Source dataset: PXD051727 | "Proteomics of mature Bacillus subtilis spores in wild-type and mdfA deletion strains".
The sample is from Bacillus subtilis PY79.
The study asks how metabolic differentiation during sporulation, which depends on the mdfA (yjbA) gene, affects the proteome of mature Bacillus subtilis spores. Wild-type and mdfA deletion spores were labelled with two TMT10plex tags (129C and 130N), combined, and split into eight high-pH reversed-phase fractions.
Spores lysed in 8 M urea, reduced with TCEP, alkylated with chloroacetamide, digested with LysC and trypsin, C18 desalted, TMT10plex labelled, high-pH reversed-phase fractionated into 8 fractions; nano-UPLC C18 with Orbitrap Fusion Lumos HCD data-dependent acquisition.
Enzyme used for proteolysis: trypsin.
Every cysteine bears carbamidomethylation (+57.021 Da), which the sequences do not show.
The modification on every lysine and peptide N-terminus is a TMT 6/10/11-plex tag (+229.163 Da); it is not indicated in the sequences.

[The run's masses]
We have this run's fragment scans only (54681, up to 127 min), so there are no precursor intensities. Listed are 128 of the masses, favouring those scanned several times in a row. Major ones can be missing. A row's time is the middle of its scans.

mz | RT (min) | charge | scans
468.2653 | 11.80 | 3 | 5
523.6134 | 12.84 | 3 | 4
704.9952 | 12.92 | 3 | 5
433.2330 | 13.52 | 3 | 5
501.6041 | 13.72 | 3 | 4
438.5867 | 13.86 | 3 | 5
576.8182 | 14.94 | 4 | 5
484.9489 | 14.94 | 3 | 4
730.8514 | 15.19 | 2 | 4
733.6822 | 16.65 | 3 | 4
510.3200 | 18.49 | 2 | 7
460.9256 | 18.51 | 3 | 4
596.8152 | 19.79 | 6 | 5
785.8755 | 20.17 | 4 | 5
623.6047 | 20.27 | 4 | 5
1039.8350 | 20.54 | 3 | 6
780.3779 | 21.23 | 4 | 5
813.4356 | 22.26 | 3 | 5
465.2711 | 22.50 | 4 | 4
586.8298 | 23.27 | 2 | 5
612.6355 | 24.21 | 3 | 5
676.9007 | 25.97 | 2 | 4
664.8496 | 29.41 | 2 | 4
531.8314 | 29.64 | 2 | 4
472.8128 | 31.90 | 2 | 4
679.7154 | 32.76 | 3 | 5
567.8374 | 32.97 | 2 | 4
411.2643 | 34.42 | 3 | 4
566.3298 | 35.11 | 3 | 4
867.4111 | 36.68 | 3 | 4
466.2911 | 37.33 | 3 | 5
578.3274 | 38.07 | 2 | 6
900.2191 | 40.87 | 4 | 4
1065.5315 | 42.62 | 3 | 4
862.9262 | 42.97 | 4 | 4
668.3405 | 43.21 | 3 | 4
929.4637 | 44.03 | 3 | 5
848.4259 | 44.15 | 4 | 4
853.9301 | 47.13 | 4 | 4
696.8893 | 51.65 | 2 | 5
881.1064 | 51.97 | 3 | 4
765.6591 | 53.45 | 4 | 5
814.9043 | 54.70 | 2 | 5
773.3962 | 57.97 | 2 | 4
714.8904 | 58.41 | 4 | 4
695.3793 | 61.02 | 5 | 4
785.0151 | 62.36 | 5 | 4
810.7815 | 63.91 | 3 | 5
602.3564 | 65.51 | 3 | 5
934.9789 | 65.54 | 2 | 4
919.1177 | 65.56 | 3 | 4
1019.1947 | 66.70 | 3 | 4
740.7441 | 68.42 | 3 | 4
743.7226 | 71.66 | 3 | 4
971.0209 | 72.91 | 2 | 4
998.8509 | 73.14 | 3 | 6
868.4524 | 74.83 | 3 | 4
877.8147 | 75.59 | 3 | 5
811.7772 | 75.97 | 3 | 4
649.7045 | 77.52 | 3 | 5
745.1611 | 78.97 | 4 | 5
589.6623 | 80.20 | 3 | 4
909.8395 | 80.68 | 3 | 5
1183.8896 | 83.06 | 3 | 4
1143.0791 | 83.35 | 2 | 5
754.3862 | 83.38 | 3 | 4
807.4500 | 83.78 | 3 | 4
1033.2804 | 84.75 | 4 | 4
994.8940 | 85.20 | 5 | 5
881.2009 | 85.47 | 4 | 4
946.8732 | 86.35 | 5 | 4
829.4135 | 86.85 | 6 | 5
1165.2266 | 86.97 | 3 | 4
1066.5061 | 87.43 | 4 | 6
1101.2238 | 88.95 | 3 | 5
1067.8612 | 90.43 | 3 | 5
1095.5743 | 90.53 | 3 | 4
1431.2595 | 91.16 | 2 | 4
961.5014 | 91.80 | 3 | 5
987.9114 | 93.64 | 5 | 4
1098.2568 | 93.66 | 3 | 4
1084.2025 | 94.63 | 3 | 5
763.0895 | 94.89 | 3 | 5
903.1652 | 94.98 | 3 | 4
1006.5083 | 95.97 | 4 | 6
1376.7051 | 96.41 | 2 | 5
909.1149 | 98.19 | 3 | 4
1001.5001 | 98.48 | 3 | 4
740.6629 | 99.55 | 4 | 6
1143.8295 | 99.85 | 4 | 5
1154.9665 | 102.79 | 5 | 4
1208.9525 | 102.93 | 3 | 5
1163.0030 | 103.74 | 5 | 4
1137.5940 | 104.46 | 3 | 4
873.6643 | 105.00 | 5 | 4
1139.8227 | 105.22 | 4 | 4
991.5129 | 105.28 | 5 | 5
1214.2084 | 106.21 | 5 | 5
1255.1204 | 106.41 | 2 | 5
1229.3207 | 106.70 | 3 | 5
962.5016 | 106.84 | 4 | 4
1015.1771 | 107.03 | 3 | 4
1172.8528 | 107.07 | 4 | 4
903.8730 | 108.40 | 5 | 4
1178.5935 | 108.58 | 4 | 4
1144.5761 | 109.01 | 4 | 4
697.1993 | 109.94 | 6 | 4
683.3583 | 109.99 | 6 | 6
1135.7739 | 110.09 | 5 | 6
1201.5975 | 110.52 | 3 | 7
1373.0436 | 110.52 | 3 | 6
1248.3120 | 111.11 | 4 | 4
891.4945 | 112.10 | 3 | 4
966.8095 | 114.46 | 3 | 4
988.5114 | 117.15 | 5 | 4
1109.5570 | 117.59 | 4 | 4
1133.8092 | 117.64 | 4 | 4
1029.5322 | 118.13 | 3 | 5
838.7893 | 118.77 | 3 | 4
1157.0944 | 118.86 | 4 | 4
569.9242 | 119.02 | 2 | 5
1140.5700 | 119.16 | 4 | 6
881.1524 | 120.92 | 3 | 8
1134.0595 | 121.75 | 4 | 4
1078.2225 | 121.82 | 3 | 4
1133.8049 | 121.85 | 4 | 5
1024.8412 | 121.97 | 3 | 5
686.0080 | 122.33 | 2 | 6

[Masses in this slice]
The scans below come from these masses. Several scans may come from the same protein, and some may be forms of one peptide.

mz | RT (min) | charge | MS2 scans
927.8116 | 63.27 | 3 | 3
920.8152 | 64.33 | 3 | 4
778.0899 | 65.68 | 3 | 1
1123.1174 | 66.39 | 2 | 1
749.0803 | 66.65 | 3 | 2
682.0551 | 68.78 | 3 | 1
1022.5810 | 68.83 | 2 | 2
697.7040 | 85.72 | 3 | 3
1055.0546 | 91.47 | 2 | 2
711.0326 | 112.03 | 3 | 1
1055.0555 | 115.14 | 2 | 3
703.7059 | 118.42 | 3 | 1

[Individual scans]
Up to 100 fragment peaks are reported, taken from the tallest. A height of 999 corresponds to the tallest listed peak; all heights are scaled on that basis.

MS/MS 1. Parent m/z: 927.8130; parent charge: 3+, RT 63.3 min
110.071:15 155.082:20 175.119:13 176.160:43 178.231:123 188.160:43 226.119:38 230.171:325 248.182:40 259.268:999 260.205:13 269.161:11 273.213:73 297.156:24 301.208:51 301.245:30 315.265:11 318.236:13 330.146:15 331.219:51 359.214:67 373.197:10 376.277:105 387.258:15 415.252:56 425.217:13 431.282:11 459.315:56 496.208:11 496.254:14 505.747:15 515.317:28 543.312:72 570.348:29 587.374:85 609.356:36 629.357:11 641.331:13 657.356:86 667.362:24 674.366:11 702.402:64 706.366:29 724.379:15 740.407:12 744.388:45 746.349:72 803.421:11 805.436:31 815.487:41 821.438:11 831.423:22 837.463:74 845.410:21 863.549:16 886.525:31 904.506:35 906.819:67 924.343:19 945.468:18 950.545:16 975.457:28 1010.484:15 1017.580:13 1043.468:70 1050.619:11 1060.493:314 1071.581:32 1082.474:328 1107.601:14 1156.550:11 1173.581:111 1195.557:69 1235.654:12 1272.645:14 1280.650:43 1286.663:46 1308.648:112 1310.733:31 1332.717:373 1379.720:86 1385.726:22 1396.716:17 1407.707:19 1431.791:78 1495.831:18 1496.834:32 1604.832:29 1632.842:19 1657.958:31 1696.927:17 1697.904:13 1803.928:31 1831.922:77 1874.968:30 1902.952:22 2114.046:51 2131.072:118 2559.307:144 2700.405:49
Peak assignments: 376.277 (y1) | 301.208 (b1) | 415.252 (b2) | 543.312 (b3) | 657.356 (b4) | 744.388 (b5) | 831.423 (b6) | 945.468 (b7) | 1082.474 (b8) | 1195.557 (b9) | 1308.648 (b10) | 1407.707 (b11) | 1632.842 (b14) | 1831.922 (b16) | 1902.952 (b17) | 2131.072 (b19) | 459.315 (y2-CH4SO) | 587.374 (y3-CH4SO) | 702.402 (y4-CH4SO) | 815.487 (y5-CH4SO) | 886.525 (y6-CH4SO) | 1310.733 (y11-CH4SO) | 2114.046 (b19-NH3) | 273.213 (a1) | 387.258 (a2) | 515.317 (a3) | 629.357 (a4) | 803.421 (a6) | 1280.650 (a10) | 1379.720 (a11) | 1604.832 (a14) | 1803.928 (a16) | 1874.968 (a17) | 226.119 (internal-PGA) | 297.156 (internal-PGAA) | 425.217 (internal-PGAAQ) | 496.254 (internal-PGAAQA) | 230.171 (cleaved tag)
Proposed sequence: ANQNSSNDLLVPGAAQAIDQM[+15.9949]K with a sodium ion in place of a proton (+21.982 Da) (unlocalised)
Conf.: 90%
From: Small, acid-soluble spore protein B (sspB, P04832)

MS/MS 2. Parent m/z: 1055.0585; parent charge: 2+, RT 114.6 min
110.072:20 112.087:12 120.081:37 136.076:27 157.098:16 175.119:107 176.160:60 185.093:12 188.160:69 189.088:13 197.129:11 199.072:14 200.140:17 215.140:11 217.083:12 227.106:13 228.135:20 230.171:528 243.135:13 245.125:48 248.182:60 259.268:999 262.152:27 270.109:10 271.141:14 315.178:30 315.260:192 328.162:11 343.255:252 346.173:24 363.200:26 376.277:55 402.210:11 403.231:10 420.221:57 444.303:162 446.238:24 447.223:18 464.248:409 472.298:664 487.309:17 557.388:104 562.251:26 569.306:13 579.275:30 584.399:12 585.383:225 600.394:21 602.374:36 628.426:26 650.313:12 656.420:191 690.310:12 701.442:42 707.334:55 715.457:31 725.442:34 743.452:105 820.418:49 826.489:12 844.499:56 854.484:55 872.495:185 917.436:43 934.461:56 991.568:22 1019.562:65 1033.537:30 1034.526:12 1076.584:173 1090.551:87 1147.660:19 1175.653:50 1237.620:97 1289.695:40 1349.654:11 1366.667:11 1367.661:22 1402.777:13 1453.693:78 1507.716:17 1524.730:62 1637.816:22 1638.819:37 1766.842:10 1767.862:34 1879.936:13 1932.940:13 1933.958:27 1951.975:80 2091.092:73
Peak assignments: 175.119 (y1) | 262.152 (y2) | 363.200 (y3) | 464.248 (y4) | 579.275 (y5) | 650.313 (y6) | 707.334 (y7) | 820.418 (y8) | 934.461 (y9) | 1033.537 (y10) | 1090.551 (y11) | 1237.620 (y12) | 1366.667 (y13) | 1453.693 (y14) | 1524.730 (y15) | 1637.816 (y16) | 343.255 (b1) | 472.298 (b2) | 585.383 (b3) | 656.420 (b4) | 743.452 (b5) | 872.495 (b6) | 1019.562 (b7) | 1076.584 (b8) | 1175.653 (b9) | 1289.695 (b10) | 1402.777 (b11) | 245.125 (y2-NH3) | 346.173 (y3-NH3) | 446.238 (y4-H2O) | 447.223 (y4-NH3) | 562.251 (y5-NH3) | 690.310 (y7-NH3) | 917.436 (y9-NH3) | 1507.716 (y15-NH3) | 725.442 (b5-H2O) | 854.484 (b6-H2O) | 315.260 (a1) | 444.303 (a2) | 557.388 (a3) | 628.426 (a4) | 715.457 (a5) | 844.499 (a6) | 991.568 (a7) | 1147.660 (a9) | 157.098 (internal-GV) | 189.088 (internal-TS) | 199.072 (internal-SE-H2O) | 200.140 (internal-NL-CO) | 215.140 (internal-EI-CO) | 217.083 (internal-SE) | 228.135 (internal-NL) | 243.135 (internal-EI) | 271.141 (internal-GVN) | 112.087 (R-NH3 immonium) | 120.081 (F immonium) | 230.171 (cleaved tag) | 1638.819 (y16 M+1)
Proposed sequence: LEIASEFGVNLGADTTSR
Conf.: 99%
From: Small, acid-soluble spore protein B (sspB, P04832) (or a close relative)

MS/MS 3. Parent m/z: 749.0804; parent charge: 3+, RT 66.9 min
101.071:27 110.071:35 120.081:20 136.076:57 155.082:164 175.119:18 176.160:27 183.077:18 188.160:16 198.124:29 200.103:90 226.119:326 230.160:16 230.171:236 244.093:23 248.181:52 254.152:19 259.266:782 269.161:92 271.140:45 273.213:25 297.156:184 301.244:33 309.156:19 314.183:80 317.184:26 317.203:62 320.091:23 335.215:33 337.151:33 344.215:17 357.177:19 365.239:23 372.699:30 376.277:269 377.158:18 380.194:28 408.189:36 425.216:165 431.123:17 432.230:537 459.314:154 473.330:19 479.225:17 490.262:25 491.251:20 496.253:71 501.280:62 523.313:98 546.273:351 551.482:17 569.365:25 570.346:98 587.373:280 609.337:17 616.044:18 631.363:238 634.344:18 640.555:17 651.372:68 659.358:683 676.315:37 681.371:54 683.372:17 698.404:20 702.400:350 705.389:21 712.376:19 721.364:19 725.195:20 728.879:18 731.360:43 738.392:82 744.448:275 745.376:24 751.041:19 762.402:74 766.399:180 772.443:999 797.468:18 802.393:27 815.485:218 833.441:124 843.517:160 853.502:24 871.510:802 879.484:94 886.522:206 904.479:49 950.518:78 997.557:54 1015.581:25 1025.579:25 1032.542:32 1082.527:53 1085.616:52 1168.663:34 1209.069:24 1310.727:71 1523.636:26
Compared with scan 1, the neutral mass is about 536.20 Da lighter. The peaks in common include scan 1's y1. Moved by the same mass: that scan's b8 to 546.273 (b3 here), b9 to 659.358 (b4 here), b10 to 772.443 (b5 here), b11 to 871.510 (b6 here).
Peak assignments: 376.277 (y1) | 523.313 (y2) | 651.372 (y3) | 766.399 (y4) | 879.484 (y5) | 950.518 (y6) | 317.203 (b1) | 546.273 (b3) | 659.358 (b4) | 772.443 (b5) | 871.510 (b6) | 1025.579 (b8) | 459.314 (y2-CH4SO) | 587.373 (y3-CH4SO) | 634.344 (y3-NH3) | 702.400 (y4-CH4SO) | 815.485 (y5-CH4SO) | 886.522 (y6-CH4SO) | 1085.616 (y8-CH4SO) | 1310.727 (y11-CH4SO) | 853.502 (b6-H2O) | 631.363 (a4) | 744.448 (a5) | 843.517 (a6) | 200.103 (internal-GAA) | 226.119 (internal-PGA) | 254.152 (internal-VPG) | 271.140 (internal-AAQ) | 297.156 (internal-PGAA) | 357.177 (internal-IDQ) | 425.216 (internal-PGAAQ) | 496.253 (internal-PGAAQA) | 101.071 (Q immonium) | 230.171 (cleaved tag)
Proposed sequence: SNDLLVPGAAQAIDQM[+15.9949]K
Conf.: 99%
From: Small, acid-soluble spore protein B (sspB, P04832)

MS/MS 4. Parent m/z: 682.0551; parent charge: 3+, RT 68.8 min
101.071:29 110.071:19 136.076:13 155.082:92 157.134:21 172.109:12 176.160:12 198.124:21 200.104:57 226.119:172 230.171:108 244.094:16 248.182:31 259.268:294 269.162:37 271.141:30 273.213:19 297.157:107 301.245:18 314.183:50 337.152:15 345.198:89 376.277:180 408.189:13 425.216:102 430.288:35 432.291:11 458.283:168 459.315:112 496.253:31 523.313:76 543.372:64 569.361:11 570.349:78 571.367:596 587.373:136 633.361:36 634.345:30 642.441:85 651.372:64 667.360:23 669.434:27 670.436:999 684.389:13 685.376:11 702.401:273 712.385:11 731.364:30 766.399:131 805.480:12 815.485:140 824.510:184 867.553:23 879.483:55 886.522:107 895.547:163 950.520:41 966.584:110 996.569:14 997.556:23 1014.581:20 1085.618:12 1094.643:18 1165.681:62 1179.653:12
Compared with scan 3, the neutral mass is about 201.08 Da lighter. Shared peaks include scan 3's y1, y2, y3, y4, y5 and y6. Moved by the same mass: that scan's b3 to 345.198 (b1 here), b4 to 458.283 (b2 here), b5 to 571.367 (b3 here), b6 to 670.436 (b4 here), b8 to 824.510 (b6 here).
Peak assignments: 376.277 (y1) | 523.313 (y2) | 651.372 (y3) | 766.399 (y4) | 879.483 (y5) | 950.520 (y6) | 345.198 (b1) | 458.283 (b2) | 571.367 (b3) | 670.436 (b4) | 824.510 (b6) | 895.547 (b7) | 966.584 (b8) | 1094.643 (b9) | 1165.681 (b10) | 459.315 (y2-CH4SO) | 587.373 (y3-CH4SO) | 633.361 (y3-H2O) | 634.345 (y3-NH3) | 702.401 (y4-CH4SO) | 815.485 (y5-CH4SO) | 886.522 (y6-CH4SO) | 1014.581 (y7-CH4SO) | 1085.618 (y8-CH4SO) | 430.288 (a2) | 543.372 (a3) | 642.441 (a4) | 867.553 (a7) | 155.082 (internal-PG) | 172.109 (internal-AQ-CO) | 200.104 (internal-AQ) | 226.119 (internal-PGA) | 244.094 (internal-DQ) | 271.141 (internal-AAQ) | 297.157 (internal-PGAA) | 425.216 (internal-PGAAQ) | 496.253 (internal-PGAAQA) | 101.071 (Q immonium) | 230.171 (cleaved tag)
Proposed sequence: DLLVPGAAQAIDQM[+15.9949]K
Conf.: 99%
From: Small, acid-soluble spore protein B (sspB, P04832)

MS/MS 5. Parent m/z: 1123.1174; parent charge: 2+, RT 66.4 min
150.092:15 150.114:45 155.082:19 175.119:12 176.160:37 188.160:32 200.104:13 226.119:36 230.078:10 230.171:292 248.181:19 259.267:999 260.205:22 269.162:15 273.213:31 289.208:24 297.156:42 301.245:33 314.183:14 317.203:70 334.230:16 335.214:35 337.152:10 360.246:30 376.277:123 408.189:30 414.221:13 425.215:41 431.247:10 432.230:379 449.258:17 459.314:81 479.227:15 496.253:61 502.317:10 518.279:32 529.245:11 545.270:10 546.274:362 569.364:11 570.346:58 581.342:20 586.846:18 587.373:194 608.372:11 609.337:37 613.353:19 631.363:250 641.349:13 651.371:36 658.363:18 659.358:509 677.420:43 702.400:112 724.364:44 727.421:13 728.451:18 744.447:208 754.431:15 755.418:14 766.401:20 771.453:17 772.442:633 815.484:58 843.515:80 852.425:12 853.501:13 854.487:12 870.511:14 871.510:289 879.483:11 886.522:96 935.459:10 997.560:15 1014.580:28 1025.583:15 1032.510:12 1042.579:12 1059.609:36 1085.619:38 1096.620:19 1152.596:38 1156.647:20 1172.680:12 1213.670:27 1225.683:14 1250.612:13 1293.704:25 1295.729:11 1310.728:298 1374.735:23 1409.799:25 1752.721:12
The same neutral mass as scan 3, in a different charge state. The peaks in common include scan 3's b4, b5, b6, b8, y1, y3, y4 and y5.
Peak assignments: 376.277 (y1) | 651.371 (y3) | 766.401 (y4) | 879.483 (y5) | 1374.735 (y11) | 317.203 (b1) | 431.247 (b2) | 546.274 (b3) | 659.358 (b4) | 772.442 (b5) | 871.510 (b6) | 1025.583 (b8) | 1096.620 (b9) | 1295.729 (b11) | 459.314 (y2-CH4SO) | 587.373 (y3-CH4SO) | 702.400 (y4-CH4SO) | 815.484 (y5-CH4SO) | 886.522 (y6-CH4SO) | 1014.580 (y7-CH4SO) | 1085.619 (y8-CH4SO) | 1213.670 (y10-CH4SO) | 1310.728 (y11-CH4SO) | 1409.799 (y12-CH4SO) | 414.221 (b2-NH3) | 529.245 (b3-NH3) | 641.349 (b4-H2O) | 754.431 (b5-H2O) | 755.418 (b5-NH3) | 853.501 (b6-H2O) | 854.487 (b6-NH3) | 289.208 (a1) | 518.279 (a3) | 631.363 (a4) | 744.447 (a5) | 843.515 (a6) | 200.104 (internal-GAA) | 226.119 (internal-PGA) | 297.156 (internal-PGAA) | 425.215 (internal-PGAAQ) | 496.253 (internal-PGAAQA) | 230.171 (cleaved tag)
Proposed sequence: SNDLLVPGAAQAIDQM[+15.9949]K
Conf.: 99%
From: Small, acid-soluble spore protein B (sspB, P04832)

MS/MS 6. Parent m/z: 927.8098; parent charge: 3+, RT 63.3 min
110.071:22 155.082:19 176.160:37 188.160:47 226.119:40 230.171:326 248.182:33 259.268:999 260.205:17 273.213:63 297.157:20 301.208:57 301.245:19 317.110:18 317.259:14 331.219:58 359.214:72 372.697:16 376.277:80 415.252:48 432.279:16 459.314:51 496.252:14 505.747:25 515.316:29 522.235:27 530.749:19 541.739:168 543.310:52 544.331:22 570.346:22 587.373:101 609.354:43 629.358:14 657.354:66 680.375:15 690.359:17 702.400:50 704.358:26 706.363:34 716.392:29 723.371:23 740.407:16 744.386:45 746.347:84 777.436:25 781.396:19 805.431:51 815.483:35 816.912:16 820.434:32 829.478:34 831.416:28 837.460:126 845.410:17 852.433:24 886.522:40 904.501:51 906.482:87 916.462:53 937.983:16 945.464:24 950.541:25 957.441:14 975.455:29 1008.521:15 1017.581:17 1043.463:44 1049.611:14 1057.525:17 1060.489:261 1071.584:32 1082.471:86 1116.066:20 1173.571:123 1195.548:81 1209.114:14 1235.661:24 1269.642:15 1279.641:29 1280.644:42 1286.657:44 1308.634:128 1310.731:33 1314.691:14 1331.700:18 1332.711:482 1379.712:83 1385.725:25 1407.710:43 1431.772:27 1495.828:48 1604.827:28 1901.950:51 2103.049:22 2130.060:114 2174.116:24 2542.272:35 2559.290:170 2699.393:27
Peak assignments: 376.277 (y1) | 301.208 (b1) | 415.252 (b2) | 543.310 (b3) | 657.354 (b4) | 744.386 (b5) | 831.416 (b6) | 945.464 (b7) | 1082.471 (b8) | 1195.548 (b9) | 1308.634 (b10) | 1407.710 (b11) | 459.314 (y2-CH4SO) | 587.373 (y3-CH4SO) | 702.400 (y4-CH4SO) | 815.483 (y5-CH4SO) | 886.522 (y6-CH4SO) | 1310.731 (y11-CH4SO) | 273.213 (a1) | 515.316 (a3) | 629.358 (a4) | 716.392 (a5) | 1280.644 (a10) | 1379.712 (a11) | 906.482 (parent-CH4SO+++) | 230.171 (cleaved tag)
Proposed sequence: ANQNSSNDLLVPGAAQAIDQM[+15.9949]K, carrying a sodium ion in place of a proton (+21.982 Da) at an undetermined site
Conf.: 40%
From: Small, acid-soluble spore protein B (sspB, P04832), if the peptide is right

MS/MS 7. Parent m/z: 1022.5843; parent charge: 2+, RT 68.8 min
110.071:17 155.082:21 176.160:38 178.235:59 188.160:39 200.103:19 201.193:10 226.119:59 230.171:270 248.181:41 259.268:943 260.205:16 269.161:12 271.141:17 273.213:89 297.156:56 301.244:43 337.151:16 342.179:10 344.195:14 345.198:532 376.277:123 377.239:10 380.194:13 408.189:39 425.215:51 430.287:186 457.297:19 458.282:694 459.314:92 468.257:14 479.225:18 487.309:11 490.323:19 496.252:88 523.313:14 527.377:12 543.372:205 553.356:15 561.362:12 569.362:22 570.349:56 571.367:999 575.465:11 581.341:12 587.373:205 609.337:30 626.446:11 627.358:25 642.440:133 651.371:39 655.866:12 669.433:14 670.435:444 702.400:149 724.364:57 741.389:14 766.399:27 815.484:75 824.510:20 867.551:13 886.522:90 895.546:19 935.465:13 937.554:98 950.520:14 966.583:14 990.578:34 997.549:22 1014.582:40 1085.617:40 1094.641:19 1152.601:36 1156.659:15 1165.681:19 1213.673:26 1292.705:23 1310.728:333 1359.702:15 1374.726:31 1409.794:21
Same neutral mass as scan 4, in a different charge state and at about the same time. Recurring here: scan 4's b8, b9, b10, y1, y2, y3, y4 and y6.
Peak assignments: 376.277 (y1) | 523.313 (y2) | 651.371 (y3) | 766.399 (y4) | 950.520 (y6) | 1374.726 (y11) | 345.198 (b1) | 458.282 (b2) | 571.367 (b3) | 670.435 (b4) | 824.510 (b6) | 895.546 (b7) | 966.583 (b8) | 1094.641 (b9) | 1165.681 (b10) | 459.314 (y2-CH4SO) | 587.373 (y3-CH4SO) | 702.400 (y4-CH4SO) | 815.484 (y5-CH4SO) | 886.522 (y6-CH4SO) | 1014.582 (y7-CH4SO) | 1085.617 (y8-CH4SO) | 1156.659 (y9-CH4SO) | 1213.673 (y10-CH4SO) | 1310.728 (y11-CH4SO) | 1409.794 (y12-CH4SO) | 553.356 (b3-H2O) | 430.287 (a2) | 543.372 (a3) | 642.440 (a4) | 867.551 (a7) | 990.578 (parent-CH4SO++) | 155.082 (internal-PG) | 200.103 (internal-AQ) | 226.119 (internal-PGA) | 271.141 (internal-AAQ) | 297.156 (internal-PGAA) | 342.179 (internal-AAQA) | 425.215 (internal-PGAAQ) | 496.252 (internal-PGAAQA) | 230.171 (cleaved tag)
Proposed sequence: DLLVPGAAQAIDQM[+15.9949]K
Conf.: 99%
From: Small, acid-soluble spore protein B (sspB, P04832)

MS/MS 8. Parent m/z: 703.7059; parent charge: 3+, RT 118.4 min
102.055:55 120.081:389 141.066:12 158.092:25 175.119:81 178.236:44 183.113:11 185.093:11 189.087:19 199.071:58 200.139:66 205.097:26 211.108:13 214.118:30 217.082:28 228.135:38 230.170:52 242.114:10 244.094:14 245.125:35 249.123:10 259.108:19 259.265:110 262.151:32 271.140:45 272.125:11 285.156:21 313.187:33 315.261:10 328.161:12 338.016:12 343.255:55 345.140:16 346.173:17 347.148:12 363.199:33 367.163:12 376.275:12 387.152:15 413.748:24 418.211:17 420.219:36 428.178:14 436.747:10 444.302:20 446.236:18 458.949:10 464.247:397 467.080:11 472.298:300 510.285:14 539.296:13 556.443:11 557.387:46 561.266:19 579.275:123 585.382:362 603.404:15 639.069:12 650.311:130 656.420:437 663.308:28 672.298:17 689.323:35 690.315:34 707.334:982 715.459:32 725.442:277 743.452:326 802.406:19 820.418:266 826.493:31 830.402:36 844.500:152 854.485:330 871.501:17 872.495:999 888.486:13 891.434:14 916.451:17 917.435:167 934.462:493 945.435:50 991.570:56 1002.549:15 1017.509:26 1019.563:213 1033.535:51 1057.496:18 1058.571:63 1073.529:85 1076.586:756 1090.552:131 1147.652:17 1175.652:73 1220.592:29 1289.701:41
The same neutral mass as scan 2, in a different charge state, but 4 min later. Shared peaks include scan 2's y4, y5, y6, y7, y8, y9, y10 and y11.
Peak assignments: 175.119 (y1) | 262.151 (y2) | 363.199 (y3) | 464.247 (y4) | 579.275 (y5) | 650.311 (y6) | 707.334 (y7) | 820.418 (y8) | 934.462 (y9) | 1033.535 (y10) | 1090.552 (y11) | 343.255 (b1) | 472.298 (b2) | 585.382 (b3) | 656.420 (b4) | 743.452 (b5) | 872.495 (b6) | 1019.563 (b7) | 1076.586 (b8) | 1175.652 (b9) | 1289.701 (b10) | 158.092 (y1-NH3) | 245.125 (y2-NH3) | 346.173 (y3-NH3) | 446.236 (y4-H2O) | 561.266 (y5-H2O) | 689.323 (y7-H2O) | 802.406 (y8-H2O) | 916.451 (y9-H2O) | 917.435 (y9-NH3) | 1073.529 (y11-NH3) | 1220.592 (y12-NH3) | 725.442 (b5-H2O) | 854.485 (b6-H2O) | 1058.571 (b8-H2O) | 315.261 (a1) | 444.302 (a2) | 557.387 (a3) | 715.459 (a5) | 844.500 (a6) | 991.570 (a7) | 1147.652 (a9) | 189.087 (internal-TS) | 199.071 (internal-SE-H2O) | 200.139 (internal-NL-CO) | 205.097 (internal-FG) | 214.118 (internal-VN) | 217.082 (internal-SE) | 228.135 (internal-NL) | 244.094 (internal-GAD) | 271.140 (internal-GVN) | 285.156 (internal-NLG) | 345.140 (internal-GADT) | 418.211 (internal-FGVN) | 102.055 (E immonium) | 120.081 (F immonium) | 230.170 (cleaved tag)
Proposed sequence: LEIASEFGVNLGADTTSR
Conf.: 99%
From: Small, acid-soluble spore protein B (sspB, P04832) (or a close relative)

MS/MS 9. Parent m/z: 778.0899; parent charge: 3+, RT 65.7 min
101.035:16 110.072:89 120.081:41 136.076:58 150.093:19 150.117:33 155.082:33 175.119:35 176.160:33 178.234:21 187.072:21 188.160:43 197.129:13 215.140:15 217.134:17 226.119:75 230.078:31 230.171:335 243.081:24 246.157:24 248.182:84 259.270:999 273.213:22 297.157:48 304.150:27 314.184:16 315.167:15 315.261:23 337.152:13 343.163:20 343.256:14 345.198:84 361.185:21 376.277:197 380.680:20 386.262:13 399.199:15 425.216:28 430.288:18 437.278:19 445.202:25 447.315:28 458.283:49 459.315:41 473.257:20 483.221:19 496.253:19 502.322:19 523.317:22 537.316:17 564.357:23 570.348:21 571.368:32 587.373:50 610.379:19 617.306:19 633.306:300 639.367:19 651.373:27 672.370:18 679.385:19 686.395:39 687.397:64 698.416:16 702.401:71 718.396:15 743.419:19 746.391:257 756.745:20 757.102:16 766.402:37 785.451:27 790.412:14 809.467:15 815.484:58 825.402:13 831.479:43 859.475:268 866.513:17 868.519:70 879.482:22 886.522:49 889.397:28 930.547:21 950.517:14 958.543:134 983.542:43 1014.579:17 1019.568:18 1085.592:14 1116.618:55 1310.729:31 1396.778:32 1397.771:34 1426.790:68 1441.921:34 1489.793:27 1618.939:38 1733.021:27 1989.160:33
Against scan 5, the neutral mass is about 87.03 Da heavier. The peaks in common include that scan's y1, y3, y4 and y5. Moved by the same mass: scan 5's b3 to 633.306 (b4 here), b4 to 746.391 (b5 here), b5 to 859.475 (b6 here), b6 to 958.543 (b7 here).
Peak assignments: 376.277 (y1) | 523.317 (y2) | 651.373 (y3) | 766.402 (y4) | 879.482 (y5) | 950.517 (y6) | 633.306 (b4) | 746.391 (b5) | 859.475 (b6) | 958.543 (b7) | 459.315 (y2-CH4SO) | 587.373 (y3-CH4SO) | 702.401 (y4-CH4SO) | 815.484 (y5-CH4SO) | 886.522 (y6-CH4SO) | 1014.579 (y7-CH4SO) | 1310.729 (y11-CH4SO) | 718.396 (a5) | 831.479 (a6) | 930.547 (a7) | 226.119 (internal-PGA) | 297.157 (internal-PGAA) | 343.163 (internal-NDL) | 425.216 (internal-PGAAQ) | 496.253 (internal-PGAAQA) | 230.171 (cleaved tag)
Proposed sequence: SSNDLLVPGAAQAIDQM[+15.9949]K
Conf.: 99%
From: Small, acid-soluble spore protein B (sspB, P04832)

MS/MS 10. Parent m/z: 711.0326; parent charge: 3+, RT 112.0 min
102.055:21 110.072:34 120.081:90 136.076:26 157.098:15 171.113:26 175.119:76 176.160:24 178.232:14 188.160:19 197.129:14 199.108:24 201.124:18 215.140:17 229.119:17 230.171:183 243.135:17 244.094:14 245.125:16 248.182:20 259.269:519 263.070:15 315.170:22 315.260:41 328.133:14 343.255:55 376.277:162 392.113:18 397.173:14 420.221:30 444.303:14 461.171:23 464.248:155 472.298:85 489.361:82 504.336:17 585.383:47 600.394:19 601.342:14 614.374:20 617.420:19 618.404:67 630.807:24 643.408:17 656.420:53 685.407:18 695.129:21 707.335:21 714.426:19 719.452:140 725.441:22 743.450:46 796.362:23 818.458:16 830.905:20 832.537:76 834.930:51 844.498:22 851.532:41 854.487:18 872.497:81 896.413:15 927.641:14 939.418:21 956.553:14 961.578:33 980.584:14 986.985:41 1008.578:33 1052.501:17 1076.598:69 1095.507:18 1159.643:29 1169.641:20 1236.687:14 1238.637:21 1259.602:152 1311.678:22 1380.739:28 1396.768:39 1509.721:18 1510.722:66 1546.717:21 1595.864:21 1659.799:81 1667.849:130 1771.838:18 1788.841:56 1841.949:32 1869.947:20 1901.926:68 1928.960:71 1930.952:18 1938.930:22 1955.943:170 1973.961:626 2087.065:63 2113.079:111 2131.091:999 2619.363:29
Peak assignments: none
Proposed sequence: unidentified

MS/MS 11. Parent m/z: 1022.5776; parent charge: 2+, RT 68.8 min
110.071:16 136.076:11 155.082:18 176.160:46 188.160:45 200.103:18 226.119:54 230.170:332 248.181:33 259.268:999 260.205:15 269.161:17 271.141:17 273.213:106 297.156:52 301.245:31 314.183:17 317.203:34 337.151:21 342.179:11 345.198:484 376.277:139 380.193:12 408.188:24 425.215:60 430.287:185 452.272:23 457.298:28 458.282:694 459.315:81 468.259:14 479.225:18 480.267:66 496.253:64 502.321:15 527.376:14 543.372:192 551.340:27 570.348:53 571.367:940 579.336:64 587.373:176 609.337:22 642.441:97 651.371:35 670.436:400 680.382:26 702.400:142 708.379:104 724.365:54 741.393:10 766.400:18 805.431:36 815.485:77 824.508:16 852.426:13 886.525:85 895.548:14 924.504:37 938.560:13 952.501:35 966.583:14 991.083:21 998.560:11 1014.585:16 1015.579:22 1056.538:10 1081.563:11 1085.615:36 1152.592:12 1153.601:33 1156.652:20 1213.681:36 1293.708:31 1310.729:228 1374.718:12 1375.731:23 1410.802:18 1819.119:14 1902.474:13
The same neutral mass as scan 4, at another charge and at about the same time. Shared peaks include that scan's b3, b4, b6, b7, b8, y1, y3 and y4.
Peak assignments: 376.277 (y1) | 651.371 (y3) | 766.400 (y4) | 1374.718 (y11) | 345.198 (b1) | 458.282 (b2) | 571.367 (b3) | 670.436 (b4) | 824.508 (b6) | 895.548 (b7) | 966.583 (b8) | 459.315 (y2-CH4SO) | 587.373 (y3-CH4SO) | 702.400 (y4-CH4SO) | 815.485 (y5-CH4SO) | 886.525 (y6-CH4SO) | 1014.585 (y7-CH4SO) | 1085.615 (y8-CH4SO) | 1156.652 (y9-CH4SO) | 1213.681 (y10-CH4SO) | 1310.729 (y11-CH4SO) | 317.203 (a1) | 430.287 (a2) | 543.372 (a3) | 642.441 (a4) | 155.082 (internal-PG) | 200.103 (internal-AQ) | 226.119 (internal-PGA) | 271.141 (internal-AAQ) | 297.156 (internal-PGAA) | 342.179 (internal-AAQA) | 425.215 (internal-PGAAQ) | 496.253 (internal-PGAAQA) | 230.170 (cleaved tag)
Proposed sequence: DLLVPGAAQAIDQM[+15.9949]K
Conf.: 99%
From: Small, acid-soluble spore protein B (sspB, P04832)

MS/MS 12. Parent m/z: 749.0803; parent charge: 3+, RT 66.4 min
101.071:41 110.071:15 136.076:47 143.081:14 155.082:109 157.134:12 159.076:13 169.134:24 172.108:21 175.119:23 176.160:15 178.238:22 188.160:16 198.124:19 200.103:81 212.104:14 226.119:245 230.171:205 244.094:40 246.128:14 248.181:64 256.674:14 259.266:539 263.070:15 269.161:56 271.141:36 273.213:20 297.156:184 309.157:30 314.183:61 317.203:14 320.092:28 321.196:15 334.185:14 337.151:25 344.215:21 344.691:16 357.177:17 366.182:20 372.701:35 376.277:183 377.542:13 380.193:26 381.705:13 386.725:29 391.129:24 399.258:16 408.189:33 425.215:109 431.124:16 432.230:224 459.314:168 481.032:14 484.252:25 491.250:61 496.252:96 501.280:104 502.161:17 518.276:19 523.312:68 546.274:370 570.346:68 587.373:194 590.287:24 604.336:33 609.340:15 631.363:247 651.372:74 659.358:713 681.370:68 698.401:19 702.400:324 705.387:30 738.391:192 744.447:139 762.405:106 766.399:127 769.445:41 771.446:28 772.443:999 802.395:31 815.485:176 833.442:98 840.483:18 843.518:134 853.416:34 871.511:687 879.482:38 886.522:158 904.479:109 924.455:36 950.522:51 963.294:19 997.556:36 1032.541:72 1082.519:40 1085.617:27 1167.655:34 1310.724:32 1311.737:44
The same precursor as scan 3. Shared peaks include that scan's b5, b6, y1, y2, y3, y4, y5 and y6.
Peak assignments: 376.277 (y1) | 523.312 (y2) | 651.372 (y3) | 766.399 (y4) | 879.482 (y5) | 950.522 (y6) | 317.203 (b1) | 546.274 (b3) | 659.358 (b4) | 772.443 (b5) | 871.511 (b6) | 1167.655 (b10) | 459.314 (y2-CH4SO) | 587.373 (y3-CH4SO) | 702.400 (y4-CH4SO) | 815.485 (y5-CH4SO) | 886.522 (y6-CH4SO) | 1085.617 (y8-CH4SO) | 1310.724 (y11-CH4SO) | 518.276 (a3) | 631.363 (a4) | 744.447 (a5) | 843.518 (a6) | 200.103 (internal-GAA) | 226.119 (internal-PGA) | 271.141 (internal-AAQ) | 297.156 (internal-PGAA) | 357.177 (internal-IDQ) | 391.129 (internal-DQM[+15.9949]) | 425.215 (internal-PGAAQ) | 496.252 (internal-PGAAQA) | 101.071 (Q immonium) | 230.171 (cleaved tag) | 1311.737 (y11-CH4SO M+1)
Proposed sequence: SNDLLVPGAAQAIDQM[+15.9949]K
Conf.: 98%
From: Small, acid-soluble spore protein B (sspB, P04832)

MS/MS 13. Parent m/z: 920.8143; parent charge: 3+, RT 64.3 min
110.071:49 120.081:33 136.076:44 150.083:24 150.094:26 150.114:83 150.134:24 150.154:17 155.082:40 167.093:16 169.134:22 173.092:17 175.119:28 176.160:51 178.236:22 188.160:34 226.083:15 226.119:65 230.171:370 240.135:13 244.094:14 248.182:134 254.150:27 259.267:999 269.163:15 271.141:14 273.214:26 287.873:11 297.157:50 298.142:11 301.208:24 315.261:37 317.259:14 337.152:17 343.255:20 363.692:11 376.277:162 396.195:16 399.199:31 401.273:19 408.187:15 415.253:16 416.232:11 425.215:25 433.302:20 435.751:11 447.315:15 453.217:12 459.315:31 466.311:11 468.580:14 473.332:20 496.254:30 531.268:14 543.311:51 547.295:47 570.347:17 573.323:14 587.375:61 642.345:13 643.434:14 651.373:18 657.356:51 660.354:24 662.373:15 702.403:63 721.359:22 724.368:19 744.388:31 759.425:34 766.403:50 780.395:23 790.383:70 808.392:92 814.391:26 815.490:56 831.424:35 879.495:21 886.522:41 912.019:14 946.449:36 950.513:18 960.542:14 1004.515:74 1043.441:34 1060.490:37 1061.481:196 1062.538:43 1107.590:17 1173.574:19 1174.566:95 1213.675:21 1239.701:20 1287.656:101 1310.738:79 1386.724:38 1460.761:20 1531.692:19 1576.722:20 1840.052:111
Relative to scan 1, this peptide measures about 21.00 Da lighter. The peaks in common include that scan's b1, b2, b3, b4, b5, b6 and y1. Shifted by that mass: scan 1's b8 to 1061.481, b9 to 1174.566, b10 to 1287.656, b11 to 1386.724.
Peak assignments: 376.277 (y1) | 651.373 (y3) | 766.403 (y4) | 879.495 (y5) | 950.513 (y6) | 301.208 (b1) | 415.253 (b2) | 543.311 (b3) | 657.356 (b4) | 744.388 (b5) | 831.424 (b6) | 946.449 (b7) | 1061.481 (b8) | 1174.566 (b9) | 1287.656 (b10) | 1386.724 (b11) | 459.315 (y2-CH4SO) | 587.375 (y3-CH4SO) | 702.403 (y4-CH4SO) | 815.490 (y5-CH4SO) | 886.522 (y6-CH4SO) | 1213.675 (y10-CH4SO) | 1310.738 (y11-CH4SO) | 814.391 (b6-NH3) | 273.214 (a1) | 226.119 (internal-PGA) | 254.150 (internal-VPG) | 271.141 (internal-AAQ) | 297.157 (internal-PGAA) | 425.215 (internal-PGAAQ) | 496.254 (internal-PGAAQA) | 230.171 (cleaved tag)
Proposed sequence: ANQNSSN[+0.9840]DLLVPGAAQAIDQM[+15.9949]K
Conf.: 98%
From: Small, acid-soluble spore protein B (sspB, P04832)

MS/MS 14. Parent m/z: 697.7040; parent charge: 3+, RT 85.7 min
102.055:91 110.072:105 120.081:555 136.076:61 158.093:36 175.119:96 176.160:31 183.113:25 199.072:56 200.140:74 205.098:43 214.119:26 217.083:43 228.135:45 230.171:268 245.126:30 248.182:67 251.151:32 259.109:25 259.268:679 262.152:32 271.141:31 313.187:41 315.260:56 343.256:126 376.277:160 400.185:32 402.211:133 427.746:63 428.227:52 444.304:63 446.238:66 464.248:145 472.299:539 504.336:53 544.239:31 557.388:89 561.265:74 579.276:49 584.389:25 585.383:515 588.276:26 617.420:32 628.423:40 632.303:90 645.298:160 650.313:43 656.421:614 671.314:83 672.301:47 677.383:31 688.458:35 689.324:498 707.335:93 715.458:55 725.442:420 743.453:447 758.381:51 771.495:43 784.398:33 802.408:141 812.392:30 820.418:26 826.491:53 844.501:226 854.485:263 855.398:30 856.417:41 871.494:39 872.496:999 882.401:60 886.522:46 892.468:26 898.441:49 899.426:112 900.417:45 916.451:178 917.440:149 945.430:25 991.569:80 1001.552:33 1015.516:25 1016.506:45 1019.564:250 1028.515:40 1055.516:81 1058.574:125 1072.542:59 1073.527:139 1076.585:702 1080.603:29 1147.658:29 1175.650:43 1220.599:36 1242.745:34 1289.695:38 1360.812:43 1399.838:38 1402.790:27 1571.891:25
Peak assignments: none
Proposed sequence: unknown

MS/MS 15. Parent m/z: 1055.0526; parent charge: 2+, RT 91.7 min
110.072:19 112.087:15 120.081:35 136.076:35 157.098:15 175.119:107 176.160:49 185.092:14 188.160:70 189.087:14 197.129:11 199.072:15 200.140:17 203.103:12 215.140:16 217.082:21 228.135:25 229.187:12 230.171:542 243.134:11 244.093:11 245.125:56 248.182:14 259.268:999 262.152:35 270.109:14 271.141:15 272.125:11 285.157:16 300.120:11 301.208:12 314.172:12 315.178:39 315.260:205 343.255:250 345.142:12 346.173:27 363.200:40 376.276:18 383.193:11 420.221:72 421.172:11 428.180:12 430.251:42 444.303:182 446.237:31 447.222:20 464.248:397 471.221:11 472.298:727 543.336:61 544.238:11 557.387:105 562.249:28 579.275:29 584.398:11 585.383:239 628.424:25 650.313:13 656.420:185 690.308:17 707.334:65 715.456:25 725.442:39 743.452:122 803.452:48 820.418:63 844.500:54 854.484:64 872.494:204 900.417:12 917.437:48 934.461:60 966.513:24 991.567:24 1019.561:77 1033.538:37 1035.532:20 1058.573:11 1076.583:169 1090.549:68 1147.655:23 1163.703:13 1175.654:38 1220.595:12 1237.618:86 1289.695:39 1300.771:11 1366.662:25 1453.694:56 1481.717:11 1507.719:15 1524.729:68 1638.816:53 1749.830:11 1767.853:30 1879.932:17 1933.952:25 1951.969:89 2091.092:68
The same neutral mass as scan 8, in a different charge state, but 27 min earlier. Recurring here: scan 8's y4, y5, y6, y7, y8, y9, y10 and y11.
Peak assignments: 175.119 (y1) | 262.152 (y2) | 363.200 (y3) | 464.248 (y4) | 579.275 (y5) | 650.313 (y6) | 707.334 (y7) | 820.418 (y8) | 934.461 (y9) | 1033.538 (y10) | 1090.549 (y11) | 1237.618 (y12) | 1366.662 (y13) | 1453.694 (y14) | 1524.729 (y15) | 343.255 (b1) | 472.298 (b2) | 585.383 (b3) | 656.420 (b4) | 743.452 (b5) | 872.494 (b6) | 1019.561 (b7) | 1076.583 (b8) | 1175.654 (b9) | 1289.695 (b10) | 245.125 (y2-NH3) | 346.173 (y3-NH3) | 446.237 (y4-H2O) | 447.222 (y4-NH3) | 562.249 (y5-NH3) | 690.308 (y7-NH3) | 917.437 (y9-NH3) | 1220.595 (y12-NH3) | 1507.719 (y15-NH3) | 1749.830 (y17-NH3) | 725.442 (b5-H2O) | 854.484 (b6-H2O) | 1058.573 (b8-H2O) | 315.260 (a1) | 444.303 (a2) | 557.387 (a3) | 628.424 (a4) | 715.456 (a5) | 844.500 (a6) | 991.567 (a7) | 1147.655 (a9) | 157.098 (internal-GV) | 185.092 (internal-TT-H2O) | 189.087 (internal-TS) | 199.072 (internal-SE-H2O) | 200.140 (internal-NL-CO) | 203.103 (internal-TT) | 215.140 (internal-EI-CO) | 217.082 (internal-SE) | 228.135 (internal-NL) | 243.134 (internal-EI) | 244.093 (internal-GAD) | 271.141 (internal-GVN) | 285.157 (internal-NLG) | 314.172 (internal-EIA) | 345.142 (internal-GADT) | 421.172 (internal-SEFG) | 112.087 (R-NH3 immonium) | 120.081 (F immonium) | 230.171 (cleaved tag)
Proposed sequence: LEIASEFGVNLGADTTSR
Conf.: 99%
From: Small, acid-soluble spore protein B (sspB, P04832) (or a close relative)

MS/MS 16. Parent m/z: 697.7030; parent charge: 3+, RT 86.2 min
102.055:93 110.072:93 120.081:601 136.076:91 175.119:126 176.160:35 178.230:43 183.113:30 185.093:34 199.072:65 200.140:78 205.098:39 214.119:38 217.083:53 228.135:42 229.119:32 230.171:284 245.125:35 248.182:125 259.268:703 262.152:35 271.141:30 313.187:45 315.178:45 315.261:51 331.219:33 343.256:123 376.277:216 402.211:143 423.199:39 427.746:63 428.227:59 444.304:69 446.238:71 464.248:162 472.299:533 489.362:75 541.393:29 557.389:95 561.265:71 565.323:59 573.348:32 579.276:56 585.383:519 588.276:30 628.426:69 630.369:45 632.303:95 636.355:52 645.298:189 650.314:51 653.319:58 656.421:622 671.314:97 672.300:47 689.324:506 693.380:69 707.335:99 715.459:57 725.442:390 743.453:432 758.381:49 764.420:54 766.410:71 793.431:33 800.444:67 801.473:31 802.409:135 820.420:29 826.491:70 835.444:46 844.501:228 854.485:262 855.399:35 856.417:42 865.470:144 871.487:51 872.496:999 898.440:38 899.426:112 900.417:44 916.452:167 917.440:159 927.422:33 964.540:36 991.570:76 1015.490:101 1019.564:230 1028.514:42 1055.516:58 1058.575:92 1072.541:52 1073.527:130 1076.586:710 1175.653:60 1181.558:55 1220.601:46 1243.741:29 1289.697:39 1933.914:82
Peak assignments: none
Proposed sequence: no peptide assigned

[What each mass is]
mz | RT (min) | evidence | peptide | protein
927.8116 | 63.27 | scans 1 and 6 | ANQNSSNDLLVPGAAQAIDQM[+15.9949]K and a sodium ion in place of a proton (+21.982 Da), position not fixed by the fragments | sspB
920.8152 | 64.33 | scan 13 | ANQNSSN[+0.9840]DLLVPGAAQAIDQM[+15.9949]K | sspB
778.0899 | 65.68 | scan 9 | SSNDLLVPGAAQAIDQM[+15.9949]K | sspB
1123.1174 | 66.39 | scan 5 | SNDLLVPGAAQAIDQM[+15.9949]K | sspB
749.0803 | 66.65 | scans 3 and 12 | SNDLLVPGAAQAIDQM[+15.9949]K | sspB
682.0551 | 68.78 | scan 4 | DLLVPGAAQAIDQM[+15.9949]K | sspB
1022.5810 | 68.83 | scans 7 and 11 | DLLVPGAAQAIDQM[+15.9949]K | sspB
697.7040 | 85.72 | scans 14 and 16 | unknown | -
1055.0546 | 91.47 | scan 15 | LEIASEFGVNLGADTTSR | sspB (or a close relative)
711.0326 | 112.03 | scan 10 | unknown | -
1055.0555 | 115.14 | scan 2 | LEIASEFGVNLGADTTSR | sspB (or a close relative)
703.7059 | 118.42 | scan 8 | LEIASEFGVNLGADTTSR | sspB (or a close relative)

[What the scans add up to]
- Scans 1, 2, 3, 4, 5, 7, 8, 9, 11, 12, 13 and 15: 5 peptides of Small, acid-soluble spore protein B (sspB, P04832). These scans cover residues 2-41 of its 67 residues. 1 of the peptides could also come from a close relative. Scan 6 may belong here too.